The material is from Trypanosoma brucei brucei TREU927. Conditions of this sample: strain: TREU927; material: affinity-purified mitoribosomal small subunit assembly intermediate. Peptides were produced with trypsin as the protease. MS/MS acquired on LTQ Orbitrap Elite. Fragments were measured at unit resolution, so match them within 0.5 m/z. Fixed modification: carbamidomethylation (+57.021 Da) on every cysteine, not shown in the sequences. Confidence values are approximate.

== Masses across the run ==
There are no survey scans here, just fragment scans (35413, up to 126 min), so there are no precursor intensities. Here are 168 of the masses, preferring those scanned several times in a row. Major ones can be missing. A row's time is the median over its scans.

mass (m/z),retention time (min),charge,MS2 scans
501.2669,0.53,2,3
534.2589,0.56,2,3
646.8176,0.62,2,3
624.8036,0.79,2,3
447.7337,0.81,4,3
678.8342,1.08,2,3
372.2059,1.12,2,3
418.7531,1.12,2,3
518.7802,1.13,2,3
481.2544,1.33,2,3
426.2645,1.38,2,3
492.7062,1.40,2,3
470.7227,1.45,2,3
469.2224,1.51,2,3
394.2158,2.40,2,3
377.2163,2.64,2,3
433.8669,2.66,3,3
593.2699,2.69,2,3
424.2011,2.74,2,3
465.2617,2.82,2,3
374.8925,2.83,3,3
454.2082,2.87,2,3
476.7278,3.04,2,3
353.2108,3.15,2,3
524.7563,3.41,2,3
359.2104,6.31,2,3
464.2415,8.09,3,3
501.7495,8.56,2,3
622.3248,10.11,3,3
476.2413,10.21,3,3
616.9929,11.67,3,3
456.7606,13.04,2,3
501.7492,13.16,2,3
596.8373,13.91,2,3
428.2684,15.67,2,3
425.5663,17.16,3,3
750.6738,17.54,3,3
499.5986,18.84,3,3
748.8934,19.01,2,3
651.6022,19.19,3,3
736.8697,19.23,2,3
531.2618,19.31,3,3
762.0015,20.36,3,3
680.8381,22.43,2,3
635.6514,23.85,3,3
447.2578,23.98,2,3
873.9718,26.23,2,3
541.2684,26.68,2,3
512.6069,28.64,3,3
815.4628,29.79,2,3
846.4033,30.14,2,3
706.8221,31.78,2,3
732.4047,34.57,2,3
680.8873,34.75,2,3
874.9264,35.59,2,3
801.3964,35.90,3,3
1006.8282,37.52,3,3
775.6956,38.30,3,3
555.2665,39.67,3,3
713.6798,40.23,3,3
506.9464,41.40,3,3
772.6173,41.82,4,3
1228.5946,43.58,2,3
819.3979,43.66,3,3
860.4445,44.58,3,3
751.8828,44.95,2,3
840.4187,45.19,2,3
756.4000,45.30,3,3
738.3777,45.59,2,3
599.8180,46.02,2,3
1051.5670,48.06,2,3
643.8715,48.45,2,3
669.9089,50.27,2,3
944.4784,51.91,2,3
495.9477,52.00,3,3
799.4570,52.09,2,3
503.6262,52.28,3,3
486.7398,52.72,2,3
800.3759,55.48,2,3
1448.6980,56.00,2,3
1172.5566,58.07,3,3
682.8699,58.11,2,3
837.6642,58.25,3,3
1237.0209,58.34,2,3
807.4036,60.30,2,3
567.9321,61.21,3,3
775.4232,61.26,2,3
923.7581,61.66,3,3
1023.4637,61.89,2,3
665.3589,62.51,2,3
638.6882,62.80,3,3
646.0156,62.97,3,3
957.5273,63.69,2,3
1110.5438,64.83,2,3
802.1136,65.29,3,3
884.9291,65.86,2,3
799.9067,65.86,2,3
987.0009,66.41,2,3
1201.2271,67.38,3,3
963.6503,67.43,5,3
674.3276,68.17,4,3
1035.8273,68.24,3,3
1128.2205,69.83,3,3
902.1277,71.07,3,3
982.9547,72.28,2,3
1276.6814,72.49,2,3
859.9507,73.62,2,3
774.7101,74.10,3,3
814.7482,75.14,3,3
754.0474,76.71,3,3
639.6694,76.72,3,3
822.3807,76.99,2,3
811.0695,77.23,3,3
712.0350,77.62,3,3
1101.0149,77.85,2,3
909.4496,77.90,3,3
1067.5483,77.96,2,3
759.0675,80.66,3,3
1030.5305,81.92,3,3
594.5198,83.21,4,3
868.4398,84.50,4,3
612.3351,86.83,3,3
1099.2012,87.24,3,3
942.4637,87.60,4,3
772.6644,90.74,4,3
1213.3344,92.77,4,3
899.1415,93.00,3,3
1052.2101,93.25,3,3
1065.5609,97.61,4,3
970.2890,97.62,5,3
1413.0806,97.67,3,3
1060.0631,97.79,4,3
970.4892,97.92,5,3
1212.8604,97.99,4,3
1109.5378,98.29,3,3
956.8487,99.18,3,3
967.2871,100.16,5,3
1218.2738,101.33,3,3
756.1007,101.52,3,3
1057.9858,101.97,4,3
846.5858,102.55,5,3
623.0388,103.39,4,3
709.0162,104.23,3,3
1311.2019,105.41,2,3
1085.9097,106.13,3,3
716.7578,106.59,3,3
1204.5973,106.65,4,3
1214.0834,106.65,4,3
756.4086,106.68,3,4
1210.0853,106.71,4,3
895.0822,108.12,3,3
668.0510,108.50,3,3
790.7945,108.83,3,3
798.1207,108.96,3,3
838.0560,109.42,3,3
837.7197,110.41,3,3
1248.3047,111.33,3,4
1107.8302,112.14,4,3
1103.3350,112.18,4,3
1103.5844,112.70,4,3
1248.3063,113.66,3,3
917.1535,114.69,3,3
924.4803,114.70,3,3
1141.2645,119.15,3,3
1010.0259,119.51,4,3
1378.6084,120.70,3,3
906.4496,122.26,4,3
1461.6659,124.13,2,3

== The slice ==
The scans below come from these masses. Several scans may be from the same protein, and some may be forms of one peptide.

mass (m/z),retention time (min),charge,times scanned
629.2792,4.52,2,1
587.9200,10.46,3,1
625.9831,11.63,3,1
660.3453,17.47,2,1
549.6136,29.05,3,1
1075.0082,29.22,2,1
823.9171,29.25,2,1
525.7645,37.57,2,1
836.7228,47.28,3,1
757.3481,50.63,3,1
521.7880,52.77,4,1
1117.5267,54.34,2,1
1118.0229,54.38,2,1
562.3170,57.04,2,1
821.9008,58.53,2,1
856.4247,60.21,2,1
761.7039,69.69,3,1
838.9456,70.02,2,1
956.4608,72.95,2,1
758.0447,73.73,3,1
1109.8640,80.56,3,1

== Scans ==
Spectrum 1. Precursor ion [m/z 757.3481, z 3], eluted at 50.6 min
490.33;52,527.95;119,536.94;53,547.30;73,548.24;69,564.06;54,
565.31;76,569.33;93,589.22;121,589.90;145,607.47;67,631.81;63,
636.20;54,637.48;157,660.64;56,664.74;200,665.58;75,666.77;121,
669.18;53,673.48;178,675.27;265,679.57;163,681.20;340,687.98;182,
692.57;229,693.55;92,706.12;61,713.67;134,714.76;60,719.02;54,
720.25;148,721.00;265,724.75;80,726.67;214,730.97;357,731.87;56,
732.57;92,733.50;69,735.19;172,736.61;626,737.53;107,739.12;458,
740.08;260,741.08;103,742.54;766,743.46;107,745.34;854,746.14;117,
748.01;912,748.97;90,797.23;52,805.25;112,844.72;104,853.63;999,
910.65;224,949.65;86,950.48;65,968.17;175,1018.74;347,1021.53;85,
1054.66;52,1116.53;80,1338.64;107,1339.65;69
Ions assigned: y11++ at 637.48, y12++ at 687.98, y14++ at 805.25, y15++ at 853.63, y16++ at 910.65, y16+++ at 607.47, y17++ at 968.17, y18++ at 1018.74, b5 at 565.31, y9-H2O at 1054.66, b5-H2O at 547.30
Ranked matches: {"SFTDNPFSTSNPFSMHAQVR": "99%"}
From: Chaperone protein DNAJ, putative (Tb08.29O4.50, Q57VQ3)

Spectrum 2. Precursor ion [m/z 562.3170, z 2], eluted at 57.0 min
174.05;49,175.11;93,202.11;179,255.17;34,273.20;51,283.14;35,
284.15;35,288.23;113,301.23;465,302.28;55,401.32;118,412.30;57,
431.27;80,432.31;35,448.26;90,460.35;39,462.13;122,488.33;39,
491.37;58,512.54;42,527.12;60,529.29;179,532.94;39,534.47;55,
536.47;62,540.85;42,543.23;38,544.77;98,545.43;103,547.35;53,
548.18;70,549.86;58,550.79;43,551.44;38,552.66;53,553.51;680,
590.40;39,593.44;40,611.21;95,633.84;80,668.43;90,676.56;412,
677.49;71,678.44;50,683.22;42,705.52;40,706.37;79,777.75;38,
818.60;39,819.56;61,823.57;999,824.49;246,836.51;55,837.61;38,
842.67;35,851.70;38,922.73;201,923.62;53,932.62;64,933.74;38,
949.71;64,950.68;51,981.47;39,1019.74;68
Ions assigned: y1 at 175.11, y2 at 288.23, y3 at 401.32, y4 at 529.29, y5 at 676.56, y6 at 823.57, y6++ at 412.30, y7 at 922.73, y7++ at 462.13, b2 at 202.11, b3 at 301.23, b4 at 448.26, b7 at 836.51, b3-H2O at 283.14, b3-NH3 at 284.15, b4-NH3 at 431.27, b6-NH3 at 706.37, b8-NH3 at 932.62, a2 at 174.05, a3 at 273.20, p-H2O++ at 553.51, y5 isotope at 677.49, y6 isotope at 824.49, b7 isotope at 837.61, y7 isotope at 923.62, b8-NH3 isotope at 933.74
Ranked matches: {"NSVFFQLLR": "99%"}
From: Uncharacterized protein (Tb03.27C5.550, Q57ZK7)

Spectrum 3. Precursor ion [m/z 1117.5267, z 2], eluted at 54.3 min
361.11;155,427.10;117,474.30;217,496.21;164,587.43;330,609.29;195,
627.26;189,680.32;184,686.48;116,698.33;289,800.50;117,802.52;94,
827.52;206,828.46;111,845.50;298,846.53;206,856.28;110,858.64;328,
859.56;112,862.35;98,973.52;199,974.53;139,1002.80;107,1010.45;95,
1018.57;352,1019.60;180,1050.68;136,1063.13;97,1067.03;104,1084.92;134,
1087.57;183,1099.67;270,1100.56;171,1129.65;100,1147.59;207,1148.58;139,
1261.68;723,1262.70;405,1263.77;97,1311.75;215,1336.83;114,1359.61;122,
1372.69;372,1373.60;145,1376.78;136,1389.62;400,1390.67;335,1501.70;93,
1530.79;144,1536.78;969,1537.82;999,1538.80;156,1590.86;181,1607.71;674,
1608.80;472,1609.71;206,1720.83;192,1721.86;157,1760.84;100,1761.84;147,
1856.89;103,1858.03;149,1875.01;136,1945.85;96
Ions assigned: y3 at 361.11, y4 at 474.30, y5 at 587.43, y6 at 686.48, y8 at 858.64, y9 at 1018.57, y10 at 1147.59, y11 at 1261.68, y12 at 1389.62, y13 at 1536.78, y14 at 1607.71, y15 at 1720.83, b6 at 627.26, b7 at 698.33, b8 at 845.50, b9 at 973.52, b10 at 1087.57, b12 at 1376.78, b16 at 1760.84, y10-H2O at 1129.65, y12-NH3 at 1372.69, y14-NH3 at 1590.86, b5-H2O at 496.21, b6-H2O at 609.29, b7-H2O at 680.32, b8-H2O at 827.52, b12-NH3 at 1359.61, b17-NH3 at 1856.89, b8-H2O isotope at 828.46, b8 isotope at 846.53, y8 isotope at 859.56, b9 isotope at 974.53, y9 isotope at 1019.60, y10 isotope at 1148.58, y11 isotope at 1262.70, y12-NH3 isotope at 1373.60, y12 isotope at 1390.67, y13 isotope at 1537.82, y14 isotope at 1608.80, y15 isotope at 1721.86
Ranked matches: {"SPEEALAFQNECGDVLLADR": "99%"}
From: Uncharacterized protein (Tb03.27C5.550, Q57ZK7)

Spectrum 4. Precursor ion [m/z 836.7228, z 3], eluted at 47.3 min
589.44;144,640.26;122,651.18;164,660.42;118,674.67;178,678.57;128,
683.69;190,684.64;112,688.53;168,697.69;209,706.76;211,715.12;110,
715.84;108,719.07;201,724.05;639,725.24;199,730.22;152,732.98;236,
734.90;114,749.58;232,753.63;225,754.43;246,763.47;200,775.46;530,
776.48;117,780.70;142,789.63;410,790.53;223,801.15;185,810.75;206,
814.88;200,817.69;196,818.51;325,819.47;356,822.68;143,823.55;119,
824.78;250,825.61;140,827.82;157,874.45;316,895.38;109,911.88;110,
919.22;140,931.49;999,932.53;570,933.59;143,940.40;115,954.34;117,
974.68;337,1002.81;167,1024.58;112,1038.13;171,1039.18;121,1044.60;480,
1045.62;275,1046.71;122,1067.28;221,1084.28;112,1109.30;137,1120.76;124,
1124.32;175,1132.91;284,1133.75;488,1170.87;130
Ions assigned: y6 at 660.42, y7 at 775.46, y8 at 874.45, y9 at 931.49, y10 at 1044.60, y21++ at 1170.87, b13++ at 732.98, b14++ at 789.63, b18++ at 974.68, b13-H2O++ at 724.05, y10 isotope at 1045.62
Ranked matches: {"APTYDEVRDACSVLGVDVDSDPK": "99%"}
From: Chaperone protein DNAJ, putative (Tb08.29O4.50, Q57VQ3)

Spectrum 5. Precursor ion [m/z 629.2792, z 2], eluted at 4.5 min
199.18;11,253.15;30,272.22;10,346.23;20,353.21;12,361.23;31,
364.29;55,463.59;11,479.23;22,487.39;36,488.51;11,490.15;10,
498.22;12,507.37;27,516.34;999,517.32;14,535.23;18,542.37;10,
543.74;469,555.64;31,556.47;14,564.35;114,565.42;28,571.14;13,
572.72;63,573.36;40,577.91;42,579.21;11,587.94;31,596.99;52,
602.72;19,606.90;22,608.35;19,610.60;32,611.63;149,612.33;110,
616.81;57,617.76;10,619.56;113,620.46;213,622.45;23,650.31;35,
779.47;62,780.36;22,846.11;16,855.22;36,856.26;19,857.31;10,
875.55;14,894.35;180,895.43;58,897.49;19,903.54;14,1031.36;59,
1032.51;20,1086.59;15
Ions assigned: y3 at 361.23, y5 at 650.31, y6 at 779.47, y7 at 894.35, y8 at 1031.36, y8++ at 516.34, y9++ at 572.72, b3 at 364.29, b4 at 479.23, b5 at 608.35, y8-H2O++ at 507.37, b3-H2O at 346.23, p-H2O++ at 620.46, y6 isotope at 780.36, y7 isotope at 895.43, y8 isotope at 1032.51
Ranked matches: {"LLHDECEGER": "99%"}
From: Uncharacterized protein (Tb03.27C5.550, Q57ZK7)

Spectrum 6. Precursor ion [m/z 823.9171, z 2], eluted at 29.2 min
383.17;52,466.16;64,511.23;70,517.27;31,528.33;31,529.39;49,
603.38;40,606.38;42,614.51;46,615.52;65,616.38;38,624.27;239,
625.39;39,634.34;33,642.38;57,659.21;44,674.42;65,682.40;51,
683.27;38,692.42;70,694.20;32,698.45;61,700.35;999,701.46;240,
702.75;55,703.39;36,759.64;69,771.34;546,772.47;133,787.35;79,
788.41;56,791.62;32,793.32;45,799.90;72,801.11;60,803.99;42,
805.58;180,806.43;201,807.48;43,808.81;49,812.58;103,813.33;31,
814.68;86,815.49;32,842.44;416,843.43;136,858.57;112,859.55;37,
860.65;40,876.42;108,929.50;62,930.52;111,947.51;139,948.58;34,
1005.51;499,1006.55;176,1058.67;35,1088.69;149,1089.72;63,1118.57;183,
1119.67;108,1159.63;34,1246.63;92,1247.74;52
Ions assigned: y4 at 466.16, y5 at 603.38, y6 at 700.35, y7 at 771.34, y8 at 842.44, y9 at 1005.51, y10 at 1118.57, y11 at 1246.63, b5 at 529.39, b6 at 642.38, b8 at 876.42, b9 at 947.51, y6-H2O at 682.40, b4-H2O at 383.17, b5-H2O at 511.23, b7-H2O at 787.35, b8-H2O at 858.57, b9-H2O at 929.50, b9-NH3 at 930.52, b6-H2O or y11++ at 624.27, p-H2O++ at 814.68, y6 isotope at 701.46, y7 isotope at 772.47, y8 isotope at 843.43, b9 isotope at 948.58, y9 isotope at 1006.55, y10 isotope at 1119.67, y11 isotope at 1247.74
Ranked matches: {"ELSAQLYAAPHSGFR": "99%"}
From: Uncharacterized protein (Tb03.27C5.550, Q57ZK7)

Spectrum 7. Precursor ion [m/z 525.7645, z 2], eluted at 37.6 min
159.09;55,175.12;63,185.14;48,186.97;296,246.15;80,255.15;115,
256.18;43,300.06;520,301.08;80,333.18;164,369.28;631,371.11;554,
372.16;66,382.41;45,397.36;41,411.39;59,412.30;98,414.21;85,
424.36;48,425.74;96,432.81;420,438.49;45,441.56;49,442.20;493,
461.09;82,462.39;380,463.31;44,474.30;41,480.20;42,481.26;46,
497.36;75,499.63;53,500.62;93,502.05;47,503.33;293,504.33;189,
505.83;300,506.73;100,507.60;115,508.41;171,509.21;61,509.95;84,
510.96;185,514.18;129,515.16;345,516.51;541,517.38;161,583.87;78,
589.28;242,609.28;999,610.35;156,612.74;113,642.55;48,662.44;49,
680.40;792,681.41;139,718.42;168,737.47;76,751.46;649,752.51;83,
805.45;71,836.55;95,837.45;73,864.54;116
Ions assigned: y1 at 175.12, y2 at 246.15, y3 at 333.18, y4 at 462.39, y5 at 609.28, y6 at 680.40, y7 at 751.46, y8 at 864.54, y8++ at 432.81, b2 at 186.97, b3 at 300.06, b4 at 371.11, b5 at 442.20, b6 at 589.28, b7 at 718.42, b8 at 805.45, y6-H2O at 662.44, a2 at 159.09, p-H2O++ at 516.51, b4 isotope at 372.16, y4 isotope at 463.31, y5 isotope at 610.35, y6 isotope at 681.41, y7 isotope at 752.51
Ranked matches: {"DALAAFESAR": "99%"}
From: Uncharacterized protein (Tb03.27C5.550, Q57ZK7)

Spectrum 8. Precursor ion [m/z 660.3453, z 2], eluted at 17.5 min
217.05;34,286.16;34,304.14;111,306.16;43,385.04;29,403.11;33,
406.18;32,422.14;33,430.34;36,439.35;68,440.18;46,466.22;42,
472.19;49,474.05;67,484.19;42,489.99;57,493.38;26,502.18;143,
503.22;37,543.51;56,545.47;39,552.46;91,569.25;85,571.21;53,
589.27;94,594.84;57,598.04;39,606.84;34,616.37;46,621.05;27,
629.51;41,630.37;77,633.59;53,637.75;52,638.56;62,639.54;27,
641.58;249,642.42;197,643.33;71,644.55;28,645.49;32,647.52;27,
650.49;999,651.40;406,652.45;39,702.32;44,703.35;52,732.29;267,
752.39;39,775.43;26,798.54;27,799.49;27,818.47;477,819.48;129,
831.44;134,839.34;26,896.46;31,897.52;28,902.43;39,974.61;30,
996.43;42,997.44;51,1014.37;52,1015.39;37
Ions assigned: y3 at 422.14, y4 at 493.38, y7 at 818.47, y9 at 974.61, y10++ at 552.46, b2 at 217.05, b4 at 403.11, b5 at 502.18, y6-H2O at 703.35, b4-H2O at 385.04, b5-H2O at 484.19, b5 isotope at 503.22, y7 isotope at 819.48
Ranked matches: {"TDEGVPVEAFKK": "70%"}
From: Uncharacterized protein (Tb03.27C5.550, Q57ZK7), if the peptide is right

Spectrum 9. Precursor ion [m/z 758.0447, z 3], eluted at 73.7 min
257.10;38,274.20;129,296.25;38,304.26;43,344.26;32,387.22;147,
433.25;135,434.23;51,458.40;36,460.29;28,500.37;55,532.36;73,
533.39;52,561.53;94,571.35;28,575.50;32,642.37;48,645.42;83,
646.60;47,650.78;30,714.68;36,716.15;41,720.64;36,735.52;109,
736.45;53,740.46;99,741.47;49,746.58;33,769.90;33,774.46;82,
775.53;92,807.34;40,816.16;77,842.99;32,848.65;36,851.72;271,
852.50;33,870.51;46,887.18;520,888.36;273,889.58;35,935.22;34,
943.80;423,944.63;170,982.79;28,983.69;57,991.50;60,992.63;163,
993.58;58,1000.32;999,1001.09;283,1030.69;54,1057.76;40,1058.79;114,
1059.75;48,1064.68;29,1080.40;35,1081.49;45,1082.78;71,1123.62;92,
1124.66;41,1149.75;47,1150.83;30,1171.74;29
Ions assigned: y4 at 460.29, y6 at 735.52, y7 at 848.65, y9 at 992.63, y10 at 1123.62, y13++ at 716.15, y15++ at 816.16, y16++ at 851.72, y17++ at 887.18, y18++ at 943.80, y19++ at 1000.32, y20++ at 1080.40, b2 at 274.20, b3 at 387.22, b4 at 500.37, b5 at 571.35, b6 at 642.37, b11 at 1149.75, y6 isotope at 736.45, y9 isotope at 993.58, y10 isotope at 1124.66, b11 isotope at 1150.83
Ranked matches: {"LCLLAAEAHGIMGSLCDALEK": "99%"}
From: Uncharacterized protein (Tb03.27C5.550, Q57ZK7)

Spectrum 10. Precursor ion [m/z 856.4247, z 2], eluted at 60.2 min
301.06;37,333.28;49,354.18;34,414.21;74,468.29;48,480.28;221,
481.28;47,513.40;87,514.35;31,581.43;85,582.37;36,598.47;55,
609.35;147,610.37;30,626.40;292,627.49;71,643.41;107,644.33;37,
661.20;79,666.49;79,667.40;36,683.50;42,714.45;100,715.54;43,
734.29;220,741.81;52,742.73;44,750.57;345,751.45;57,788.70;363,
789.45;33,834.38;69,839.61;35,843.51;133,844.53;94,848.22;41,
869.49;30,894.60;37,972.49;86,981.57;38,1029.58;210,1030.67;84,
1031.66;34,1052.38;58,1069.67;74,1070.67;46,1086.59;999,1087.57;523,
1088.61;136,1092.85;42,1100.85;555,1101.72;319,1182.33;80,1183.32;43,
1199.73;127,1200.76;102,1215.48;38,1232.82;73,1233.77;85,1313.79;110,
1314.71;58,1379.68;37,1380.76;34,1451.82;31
Ions assigned: y3 at 333.28, y4 at 480.28, y5 at 643.41, y6 at 714.45, y7 at 843.51, y8 at 972.49, y9 at 1029.58, y10 at 1086.59, y11 at 1199.73, y12 at 1313.79, y13++ at 750.57, b4 at 513.40, b6 at 683.50, b8 at 869.49, b10 at 1069.67, b11 at 1232.82, b12 at 1379.68, b5-NH3 at 609.35, b6-NH3 at 666.49, b9-NH3 at 981.57, a5 at 598.47, b5 or y5-NH3 at 626.40, y4 isotope at 481.28, b4 isotope at 514.35, b5-NH3 isotope at 610.37, y5 isotope at 644.33, b6-NH3 isotope at 667.40, y6 isotope at 715.54, y9 isotope at 1030.67, b10 isotope at 1070.67, y10 isotope at 1087.57, y11 isotope at 1200.76, y12 isotope at 1314.71, b12 isotope at 1380.76
Ranked matches: {"VLWNIGGEEAYFASR": "99%"}
From: Uncharacterized protein (Tb03.27C5.550, Q57ZK7)

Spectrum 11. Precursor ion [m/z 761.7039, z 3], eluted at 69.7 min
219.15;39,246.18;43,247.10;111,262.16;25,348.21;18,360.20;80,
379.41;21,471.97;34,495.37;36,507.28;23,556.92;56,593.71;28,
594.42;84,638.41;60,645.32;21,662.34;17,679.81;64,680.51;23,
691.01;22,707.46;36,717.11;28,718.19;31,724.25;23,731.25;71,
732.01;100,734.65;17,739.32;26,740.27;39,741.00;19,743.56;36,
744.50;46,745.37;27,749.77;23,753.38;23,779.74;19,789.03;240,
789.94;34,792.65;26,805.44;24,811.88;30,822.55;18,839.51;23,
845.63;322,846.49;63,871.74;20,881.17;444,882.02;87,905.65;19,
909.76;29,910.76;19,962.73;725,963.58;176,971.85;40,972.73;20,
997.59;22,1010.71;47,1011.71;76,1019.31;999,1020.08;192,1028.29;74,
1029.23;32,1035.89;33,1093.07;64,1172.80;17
Ions assigned: y2 at 246.18, y6 at 645.32, y7 at 805.44, y9++ at 507.28, y10++ at 556.92, y11++ at 638.41, y13++ at 789.03, y14++ at 845.63, y15++ at 881.17, y16++ at 962.73, b2 at 247.10, b3 at 360.20, b5 at 594.42, b6 at 707.46, a2 at 219.15, y17++ or b17++ at 1019.31
Ranked matches: {"VFLYALDWYVAHCGNIDAR": "99%"}
From: Uncharacterized protein (Tb03.27C5.550, Q57ZK7)

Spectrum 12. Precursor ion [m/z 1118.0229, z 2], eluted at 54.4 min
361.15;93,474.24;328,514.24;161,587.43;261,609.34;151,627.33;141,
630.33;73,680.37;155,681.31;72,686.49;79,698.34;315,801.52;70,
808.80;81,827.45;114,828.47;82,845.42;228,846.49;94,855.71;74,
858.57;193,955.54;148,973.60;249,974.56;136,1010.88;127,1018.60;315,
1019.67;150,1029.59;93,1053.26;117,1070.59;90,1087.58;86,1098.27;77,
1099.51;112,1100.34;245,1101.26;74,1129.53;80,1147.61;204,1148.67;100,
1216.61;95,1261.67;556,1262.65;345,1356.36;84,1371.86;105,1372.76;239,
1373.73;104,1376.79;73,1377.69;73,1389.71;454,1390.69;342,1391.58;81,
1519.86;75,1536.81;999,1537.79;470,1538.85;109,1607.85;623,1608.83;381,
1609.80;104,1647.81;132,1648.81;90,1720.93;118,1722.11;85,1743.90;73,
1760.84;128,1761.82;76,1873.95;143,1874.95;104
Ions assigned: y3 at 361.15, y4 at 474.24, y5 at 587.43, y6 at 686.49, y7 at 801.52, y8 at 858.57, y9 at 1018.60, y10 at 1147.61, y11 at 1261.67, y12 at 1389.71, y13 at 1536.81, y14 at 1607.85, y15 at 1720.93, b5 at 514.24, b6 at 627.33, b7 at 698.34, b8 at 845.42, b9 at 973.60, b10 at 1087.58, b11 at 1216.61, b12 at 1376.79, b15 at 1647.81, b16 at 1760.84, b17 at 1873.95, y10-H2O at 1129.53, y12-NH3 at 1372.76, y13-NH3 at 1519.86, b6-H2O at 609.34, b7-H2O at 680.37, b8-H2O at 827.45, b9-H2O at 955.54, b10-NH3 at 1070.59, b16-NH3 at 1743.90, b7-H2O isotope at 681.31, b8 isotope at 846.49, b9 isotope at 974.56, y9 isotope at 1019.67, y10 isotope at 1148.67, y11 isotope at 1262.65, y12-NH3 isotope at 1373.73, b12 isotope at 1377.69, y12 isotope at 1390.69, y13 isotope at 1537.79, y14 isotope at 1608.83, b15 isotope at 1648.81, y15 isotope at 1722.11, b16 isotope at 1761.82, b17 isotope at 1874.95
Ranked matches: {"SPEEALAFQNECGDVLLADR selected as M+1": "99%"}
From: Uncharacterized protein (Tb03.27C5.550, Q57ZK7)

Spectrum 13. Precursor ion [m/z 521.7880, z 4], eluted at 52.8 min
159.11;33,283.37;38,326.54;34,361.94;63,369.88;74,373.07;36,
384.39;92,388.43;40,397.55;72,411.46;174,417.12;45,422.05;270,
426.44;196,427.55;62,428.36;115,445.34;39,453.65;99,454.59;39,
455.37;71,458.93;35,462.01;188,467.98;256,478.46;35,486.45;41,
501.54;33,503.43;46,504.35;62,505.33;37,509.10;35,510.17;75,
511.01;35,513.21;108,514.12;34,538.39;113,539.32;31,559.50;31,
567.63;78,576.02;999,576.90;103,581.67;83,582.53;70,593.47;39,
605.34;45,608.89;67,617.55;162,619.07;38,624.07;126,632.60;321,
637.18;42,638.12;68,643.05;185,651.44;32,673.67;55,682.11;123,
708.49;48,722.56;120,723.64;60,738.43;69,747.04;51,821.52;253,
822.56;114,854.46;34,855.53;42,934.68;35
Ions assigned: y4 at 538.39, y5 at 651.44, y6 at 738.43, y7++ at 426.44, y8++ at 462.01, y10++ at 576.02, y10+++ at 384.39, y11++ at 632.60, y11+++ at 422.05, y12++ at 682.11, y17+++ at 643.05, b2 at 159.11, b6 at 593.47, b7 at 722.56, b8 at 821.52, b8++ at 411.46, b9 at 934.68, b9++ at 467.98, b11++ at 581.67, b12++ at 617.55, y4 isotope at 539.32, b7 isotope at 723.64
Ranked matches: {"SAIHALEVLNNALSLPHER": "99%"}
From: Uncharacterized protein (Tb03.27C5.550, Q57ZK7)

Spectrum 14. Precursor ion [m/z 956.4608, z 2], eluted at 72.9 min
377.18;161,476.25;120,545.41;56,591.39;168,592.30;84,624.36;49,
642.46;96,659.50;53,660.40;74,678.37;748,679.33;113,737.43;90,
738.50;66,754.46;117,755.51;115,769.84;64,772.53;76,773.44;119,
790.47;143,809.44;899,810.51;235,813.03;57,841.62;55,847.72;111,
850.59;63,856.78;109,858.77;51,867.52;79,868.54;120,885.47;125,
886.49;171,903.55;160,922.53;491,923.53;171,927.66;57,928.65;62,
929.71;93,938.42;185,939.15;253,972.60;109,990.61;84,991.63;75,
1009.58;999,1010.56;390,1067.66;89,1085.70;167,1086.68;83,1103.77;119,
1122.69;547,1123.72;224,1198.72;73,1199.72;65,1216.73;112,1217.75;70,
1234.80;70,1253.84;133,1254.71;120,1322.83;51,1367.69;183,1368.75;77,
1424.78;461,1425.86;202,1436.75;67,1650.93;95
Ions assigned: y3 at 377.18, y4 at 476.25, y5 at 591.39, y6 at 678.37, y7 at 809.44, y8 at 922.53, y9 at 1009.58, y10 at 1122.69, y11 at 1253.84, y12 at 1367.69, y13 at 1424.78, y15++ at 813.03, y16++ at 856.78, b6 at 545.41, b7 at 659.50, b8 at 790.47, b9 at 903.55, b10 at 990.61, b11 at 1103.77, b12 at 1234.80, b14 at 1436.75, b16 at 1650.93, y6-H2O at 660.40, y16-H2O++ at 847.72, b7-NH3 at 642.46, b8-H2O at 772.53, b8-NH3 at 773.44, b9-H2O at 885.47, b9-NH3 at 886.49, b10-H2O at 972.60, b11-H2O at 1085.70, b12-H2O at 1216.73, y5 isotope at 592.30, y6 isotope at 679.33, y7 isotope at 810.51, y8 isotope at 923.53, y9 isotope at 1010.56, b11-H2O isotope at 1086.68, y10 isotope at 1123.72, y11 isotope at 1254.71, y12 isotope at 1368.75, y13 isotope at 1425.86
Ranked matches: {"LSSSLGNMLSLMSDVDSR": "99%"}
From: Uncharacterized protein (Tb03.27C5.550, Q57ZK7)

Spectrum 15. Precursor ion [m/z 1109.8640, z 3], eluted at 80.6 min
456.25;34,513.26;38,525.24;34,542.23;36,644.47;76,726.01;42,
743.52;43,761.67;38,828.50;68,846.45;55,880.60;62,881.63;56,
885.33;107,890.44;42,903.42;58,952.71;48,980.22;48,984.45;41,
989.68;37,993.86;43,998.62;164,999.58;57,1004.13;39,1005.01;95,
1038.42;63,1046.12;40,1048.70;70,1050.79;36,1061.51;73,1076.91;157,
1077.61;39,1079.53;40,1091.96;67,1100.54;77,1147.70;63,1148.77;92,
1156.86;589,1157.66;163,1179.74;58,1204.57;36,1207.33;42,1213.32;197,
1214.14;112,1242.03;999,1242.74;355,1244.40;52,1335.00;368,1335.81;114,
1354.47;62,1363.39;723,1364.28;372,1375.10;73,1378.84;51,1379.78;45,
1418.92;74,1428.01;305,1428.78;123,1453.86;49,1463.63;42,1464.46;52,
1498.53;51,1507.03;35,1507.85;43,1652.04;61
Ions assigned: y6 at 644.47, y7 at 743.52, y8 at 880.60, y10 at 1050.79, y11 at 1179.74, y14++ at 726.01, y19++ at 998.62, y21++ at 1076.91, y22++ at 1156.86, y23++ at 1213.32, y24++ at 1242.03, y25++ at 1335.00, y26++ at 1363.39, y27++ at 1428.01, y29+++ at 1005.01, b8 at 846.45, b9 at 903.42, b5-H2O at 456.25, b9-H2O at 885.33
Ranked matches: {"ESVSAEGWGICGVETDEAAAEEGLHVAALTLR": "99%"}
From: Uncharacterized protein (Tb03.27C5.550, Q57ZK7)

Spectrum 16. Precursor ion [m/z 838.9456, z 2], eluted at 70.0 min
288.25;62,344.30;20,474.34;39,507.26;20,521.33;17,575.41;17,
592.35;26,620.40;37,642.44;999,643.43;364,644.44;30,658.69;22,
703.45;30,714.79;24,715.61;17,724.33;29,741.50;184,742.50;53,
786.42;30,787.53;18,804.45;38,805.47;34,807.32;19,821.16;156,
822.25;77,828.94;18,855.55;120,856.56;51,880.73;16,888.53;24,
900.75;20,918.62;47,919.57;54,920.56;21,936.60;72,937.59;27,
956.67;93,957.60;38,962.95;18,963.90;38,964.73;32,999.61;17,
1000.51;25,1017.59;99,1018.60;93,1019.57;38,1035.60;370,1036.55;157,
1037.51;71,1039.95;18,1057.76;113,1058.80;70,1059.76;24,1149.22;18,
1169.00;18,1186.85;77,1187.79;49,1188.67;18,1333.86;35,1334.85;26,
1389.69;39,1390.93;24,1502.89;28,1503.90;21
Ions assigned: y2 at 288.25, y3 at 474.34, y5 at 642.44, y6 at 741.50, y7 at 855.55, y8 at 956.67, y9 at 1057.76, y11 at 1333.86, b3 at 344.30, b5 at 620.40, b8 at 936.60, b9 at 1035.60, b12 at 1389.69, b13 at 1502.89, b6-H2O at 703.45, b7-H2O at 804.45, b8-H2O at 918.62, b8-NH3 at 919.57, b9-H2O at 1017.59, a5 at 592.35, y5 isotope at 643.43, y6 isotope at 742.50, y7 isotope at 856.56, b8-NH3 isotope at 920.56, b8 isotope at 937.59, y8 isotope at 957.60, b9 isotope at 1036.55, y9 isotope at 1058.80, y11 isotope at 1334.85, b13 isotope at 1503.90
Ranked matches: {"VMLFETTNVPAWLR": "99%"}
From: Uncharacterized protein (Tb03.27C5.550, Q57ZK7)

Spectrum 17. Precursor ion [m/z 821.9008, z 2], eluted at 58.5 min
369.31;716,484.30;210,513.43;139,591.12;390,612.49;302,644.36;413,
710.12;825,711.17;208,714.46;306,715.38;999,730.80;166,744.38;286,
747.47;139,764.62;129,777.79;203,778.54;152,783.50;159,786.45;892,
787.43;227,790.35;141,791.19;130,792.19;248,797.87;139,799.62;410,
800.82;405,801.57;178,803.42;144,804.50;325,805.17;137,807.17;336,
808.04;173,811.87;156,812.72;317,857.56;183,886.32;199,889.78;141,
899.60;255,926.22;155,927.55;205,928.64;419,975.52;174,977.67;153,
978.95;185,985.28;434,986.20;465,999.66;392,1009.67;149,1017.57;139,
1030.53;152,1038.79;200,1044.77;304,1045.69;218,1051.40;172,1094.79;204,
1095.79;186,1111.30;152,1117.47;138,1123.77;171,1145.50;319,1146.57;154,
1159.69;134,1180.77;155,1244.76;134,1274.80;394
Ions assigned: y3 at 369.31, y4 at 484.30, y5 at 644.36, y6 at 715.38, y7 at 786.45, y8 at 899.60, y9 at 1030.53, y10 at 1145.50, y11 at 1244.76, b7 at 744.38, b8 at 857.56, b9 at 928.64, b10 at 999.66, b11 at 1159.69, b12 at 1274.80, p-H2O++ at 812.72, y7 isotope at 787.43, y10 isotope at 1146.57
Ranked matches: {"ALDVVDMIAACDPPR": "99%"}
From: Uncharacterized protein (Tb03.27C5.550, Q57ZK7)

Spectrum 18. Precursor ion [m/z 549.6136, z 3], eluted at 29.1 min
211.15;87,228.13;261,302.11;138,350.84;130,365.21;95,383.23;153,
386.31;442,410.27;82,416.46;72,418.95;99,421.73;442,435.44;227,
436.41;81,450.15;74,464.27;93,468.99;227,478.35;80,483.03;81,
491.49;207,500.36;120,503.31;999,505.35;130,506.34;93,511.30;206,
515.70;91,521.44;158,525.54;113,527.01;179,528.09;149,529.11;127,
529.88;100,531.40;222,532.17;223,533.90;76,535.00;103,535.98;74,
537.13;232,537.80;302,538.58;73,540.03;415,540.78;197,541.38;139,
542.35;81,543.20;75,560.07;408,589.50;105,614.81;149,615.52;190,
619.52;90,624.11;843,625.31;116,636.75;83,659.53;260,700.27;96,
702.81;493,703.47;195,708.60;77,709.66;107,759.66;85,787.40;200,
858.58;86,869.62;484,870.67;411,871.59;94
Ions assigned: y6 at 700.27, y6++ at 350.84, y7++ at 386.31, y8++ at 421.73, y9++ at 503.31, y10++ at 560.07, y11++ at 624.11, y11+++ at 416.46, y12++ at 659.53, y13++ at 702.81, y14++ at 759.66, b4-H2O at 383.23, b5-H2O at 511.30, a3 or y5++ at 302.11
Ranked matches: {"ELSAQLYAAPHSGFR": "99%"}
From: Uncharacterized protein (Tb03.27C5.550, Q57ZK7)

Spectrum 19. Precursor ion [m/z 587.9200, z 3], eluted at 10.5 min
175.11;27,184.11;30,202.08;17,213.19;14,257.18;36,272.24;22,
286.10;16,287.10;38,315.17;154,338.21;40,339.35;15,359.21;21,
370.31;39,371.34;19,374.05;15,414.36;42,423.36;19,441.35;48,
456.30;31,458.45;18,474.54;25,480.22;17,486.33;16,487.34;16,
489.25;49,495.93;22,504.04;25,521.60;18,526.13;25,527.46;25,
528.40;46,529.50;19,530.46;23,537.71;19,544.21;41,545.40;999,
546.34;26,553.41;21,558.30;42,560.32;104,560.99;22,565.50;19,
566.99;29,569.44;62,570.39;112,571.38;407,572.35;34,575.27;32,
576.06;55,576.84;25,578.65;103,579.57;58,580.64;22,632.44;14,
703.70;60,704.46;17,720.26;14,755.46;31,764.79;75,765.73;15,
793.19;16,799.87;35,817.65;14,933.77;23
Ions assigned: none
Ranked matches: not identified

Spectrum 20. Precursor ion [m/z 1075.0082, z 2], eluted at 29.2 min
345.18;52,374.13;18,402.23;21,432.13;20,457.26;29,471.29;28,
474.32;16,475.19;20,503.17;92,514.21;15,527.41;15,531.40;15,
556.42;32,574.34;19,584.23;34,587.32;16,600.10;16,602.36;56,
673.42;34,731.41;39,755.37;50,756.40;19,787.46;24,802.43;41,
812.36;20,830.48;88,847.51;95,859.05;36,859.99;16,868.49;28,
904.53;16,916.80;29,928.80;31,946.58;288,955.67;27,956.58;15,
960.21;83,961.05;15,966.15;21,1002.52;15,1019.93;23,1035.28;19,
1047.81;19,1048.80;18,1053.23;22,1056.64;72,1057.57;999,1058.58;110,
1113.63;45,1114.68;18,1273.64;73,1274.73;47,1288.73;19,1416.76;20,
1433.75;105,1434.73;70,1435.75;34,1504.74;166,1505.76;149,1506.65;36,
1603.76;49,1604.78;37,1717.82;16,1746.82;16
Ions assigned: y4 at 402.23, y5 at 531.40, y7 at 755.37, y8 at 868.49, y9 at 955.67, y10 at 1056.64, y11 at 1113.63, y12 at 1273.64, y13 at 1433.75, y14 at 1504.74, y15 at 1603.76, y15++ at 802.43, y16++ at 859.05, y18++ at 960.21, b4 at 432.13, b16 at 1746.82, b18++ at 966.15, a8 at 847.51, y7 isotope at 756.40, y9 isotope at 956.58, y11 isotope at 1114.68, y12 isotope at 1274.73, y13 isotope at 1434.73, y14 isotope at 1505.76, y15 isotope at 1604.78
Ranked matches: {"TQSDIVACCGTSLSHEALAK selected as M+1": "99%"}
From: Uncharacterized protein (Tb03.27C5.550, Q57ZK7)

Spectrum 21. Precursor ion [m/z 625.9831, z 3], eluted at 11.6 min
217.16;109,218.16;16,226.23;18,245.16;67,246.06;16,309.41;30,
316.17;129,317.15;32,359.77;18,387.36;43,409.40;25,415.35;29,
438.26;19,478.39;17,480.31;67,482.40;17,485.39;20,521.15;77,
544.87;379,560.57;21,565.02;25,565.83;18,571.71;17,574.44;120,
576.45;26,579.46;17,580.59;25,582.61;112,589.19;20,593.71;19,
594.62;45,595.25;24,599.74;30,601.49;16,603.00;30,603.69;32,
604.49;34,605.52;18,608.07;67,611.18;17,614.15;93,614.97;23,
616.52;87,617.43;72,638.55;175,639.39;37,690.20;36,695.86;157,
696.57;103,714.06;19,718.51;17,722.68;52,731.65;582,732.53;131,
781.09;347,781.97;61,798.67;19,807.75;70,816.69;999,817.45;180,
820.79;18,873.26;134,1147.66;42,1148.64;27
Ions assigned: y3 at 409.40, y4 at 480.31, y5++ at 309.41, y11 at 1147.66, y11++ at 574.44, y12++ at 638.55, y13++ at 695.86, y14++ at 731.65, y15++ at 781.09, y15+++ at 521.15, y16++ at 816.69, y16+++ at 544.87, y17++ at 873.26, y17+++ at 582.61, b2 at 245.16, b3 at 316.17, b4 at 415.35, a2 at 217.16, y11 isotope at 1148.64
Ranked matches: {"MLAVADKPSGTSTHAYAR": "99%"}
From: Uncharacterized protein (Tb03.27C5.550, Q57ZK7)

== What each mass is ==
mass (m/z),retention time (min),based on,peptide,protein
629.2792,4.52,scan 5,LLHDECEGER,Tb03.27C5.550
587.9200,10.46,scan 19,unlabelled,-
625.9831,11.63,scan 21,MLAVADKPSGTSTHAYAR,Tb03.27C5.550
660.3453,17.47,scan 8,TDEGVPVEAFKK (uncertain),"Tb03.27C5.550, if the peptide is right"
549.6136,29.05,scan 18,ELSAQLYAAPHSGFR,Tb03.27C5.550
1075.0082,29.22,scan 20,TQSDIVACCGTSLSHEALAK selected as M+1,Tb03.27C5.550
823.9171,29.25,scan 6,ELSAQLYAAPHSGFR,Tb03.27C5.550
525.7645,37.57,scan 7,DALAAFESAR,Tb03.27C5.550
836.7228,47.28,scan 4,APTYDEVRDACSVLGVDVDSDPK,Tb08.29O4.50
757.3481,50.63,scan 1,SFTDNPFSTSNPFSMHAQVR,Tb08.29O4.50
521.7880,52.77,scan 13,SAIHALEVLNNALSLPHER,Tb03.27C5.550
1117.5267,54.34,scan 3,SPEEALAFQNECGDVLLADR,Tb03.27C5.550
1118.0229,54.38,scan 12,SPEEALAFQNECGDVLLADR selected as M+1,Tb03.27C5.550
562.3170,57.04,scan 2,NSVFFQLLR,Tb03.27C5.550
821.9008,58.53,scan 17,ALDVVDMIAACDPPR,Tb03.27C5.550
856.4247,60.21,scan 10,VLWNIGGEEAYFASR,Tb03.27C5.550
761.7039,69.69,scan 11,VFLYALDWYVAHCGNIDAR,Tb03.27C5.550
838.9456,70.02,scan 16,VMLFETTNVPAWLR,Tb03.27C5.550
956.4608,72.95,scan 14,LSSSLGNMLSLMSDVDSR,Tb03.27C5.550
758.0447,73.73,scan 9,LCLLAAEAHGIMGSLCDALEK,Tb03.27C5.550
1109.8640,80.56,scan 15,ESVSAEGWGICGVETDEAAAEEGLHVAALTLR,Tb03.27C5.550

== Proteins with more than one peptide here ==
- Scans 1 and 4: 2 peptides of Chaperone protein DNAJ, putative (Tb08.29O4.50, Q57VQ3). These scans cover residues 108-130 and 251-270 of its 490 residues.
- Scans 2, 3, 5, 6, 7, 9, 10, 11, 12, 13, 14, 15, 16, 17, 18, 20 and 21: 15 peptides of Uncharacterized protein (Tb03.27C5.550, Q57ZK7). These scans cover residues 96-110, 113-131, 252-270, 347-384, 398-412, 419-438, 477-485, 515-529, 708-728, 786-795, 850-867 and 971-1026 of its 1031 residues. Scan 8 may belong here too.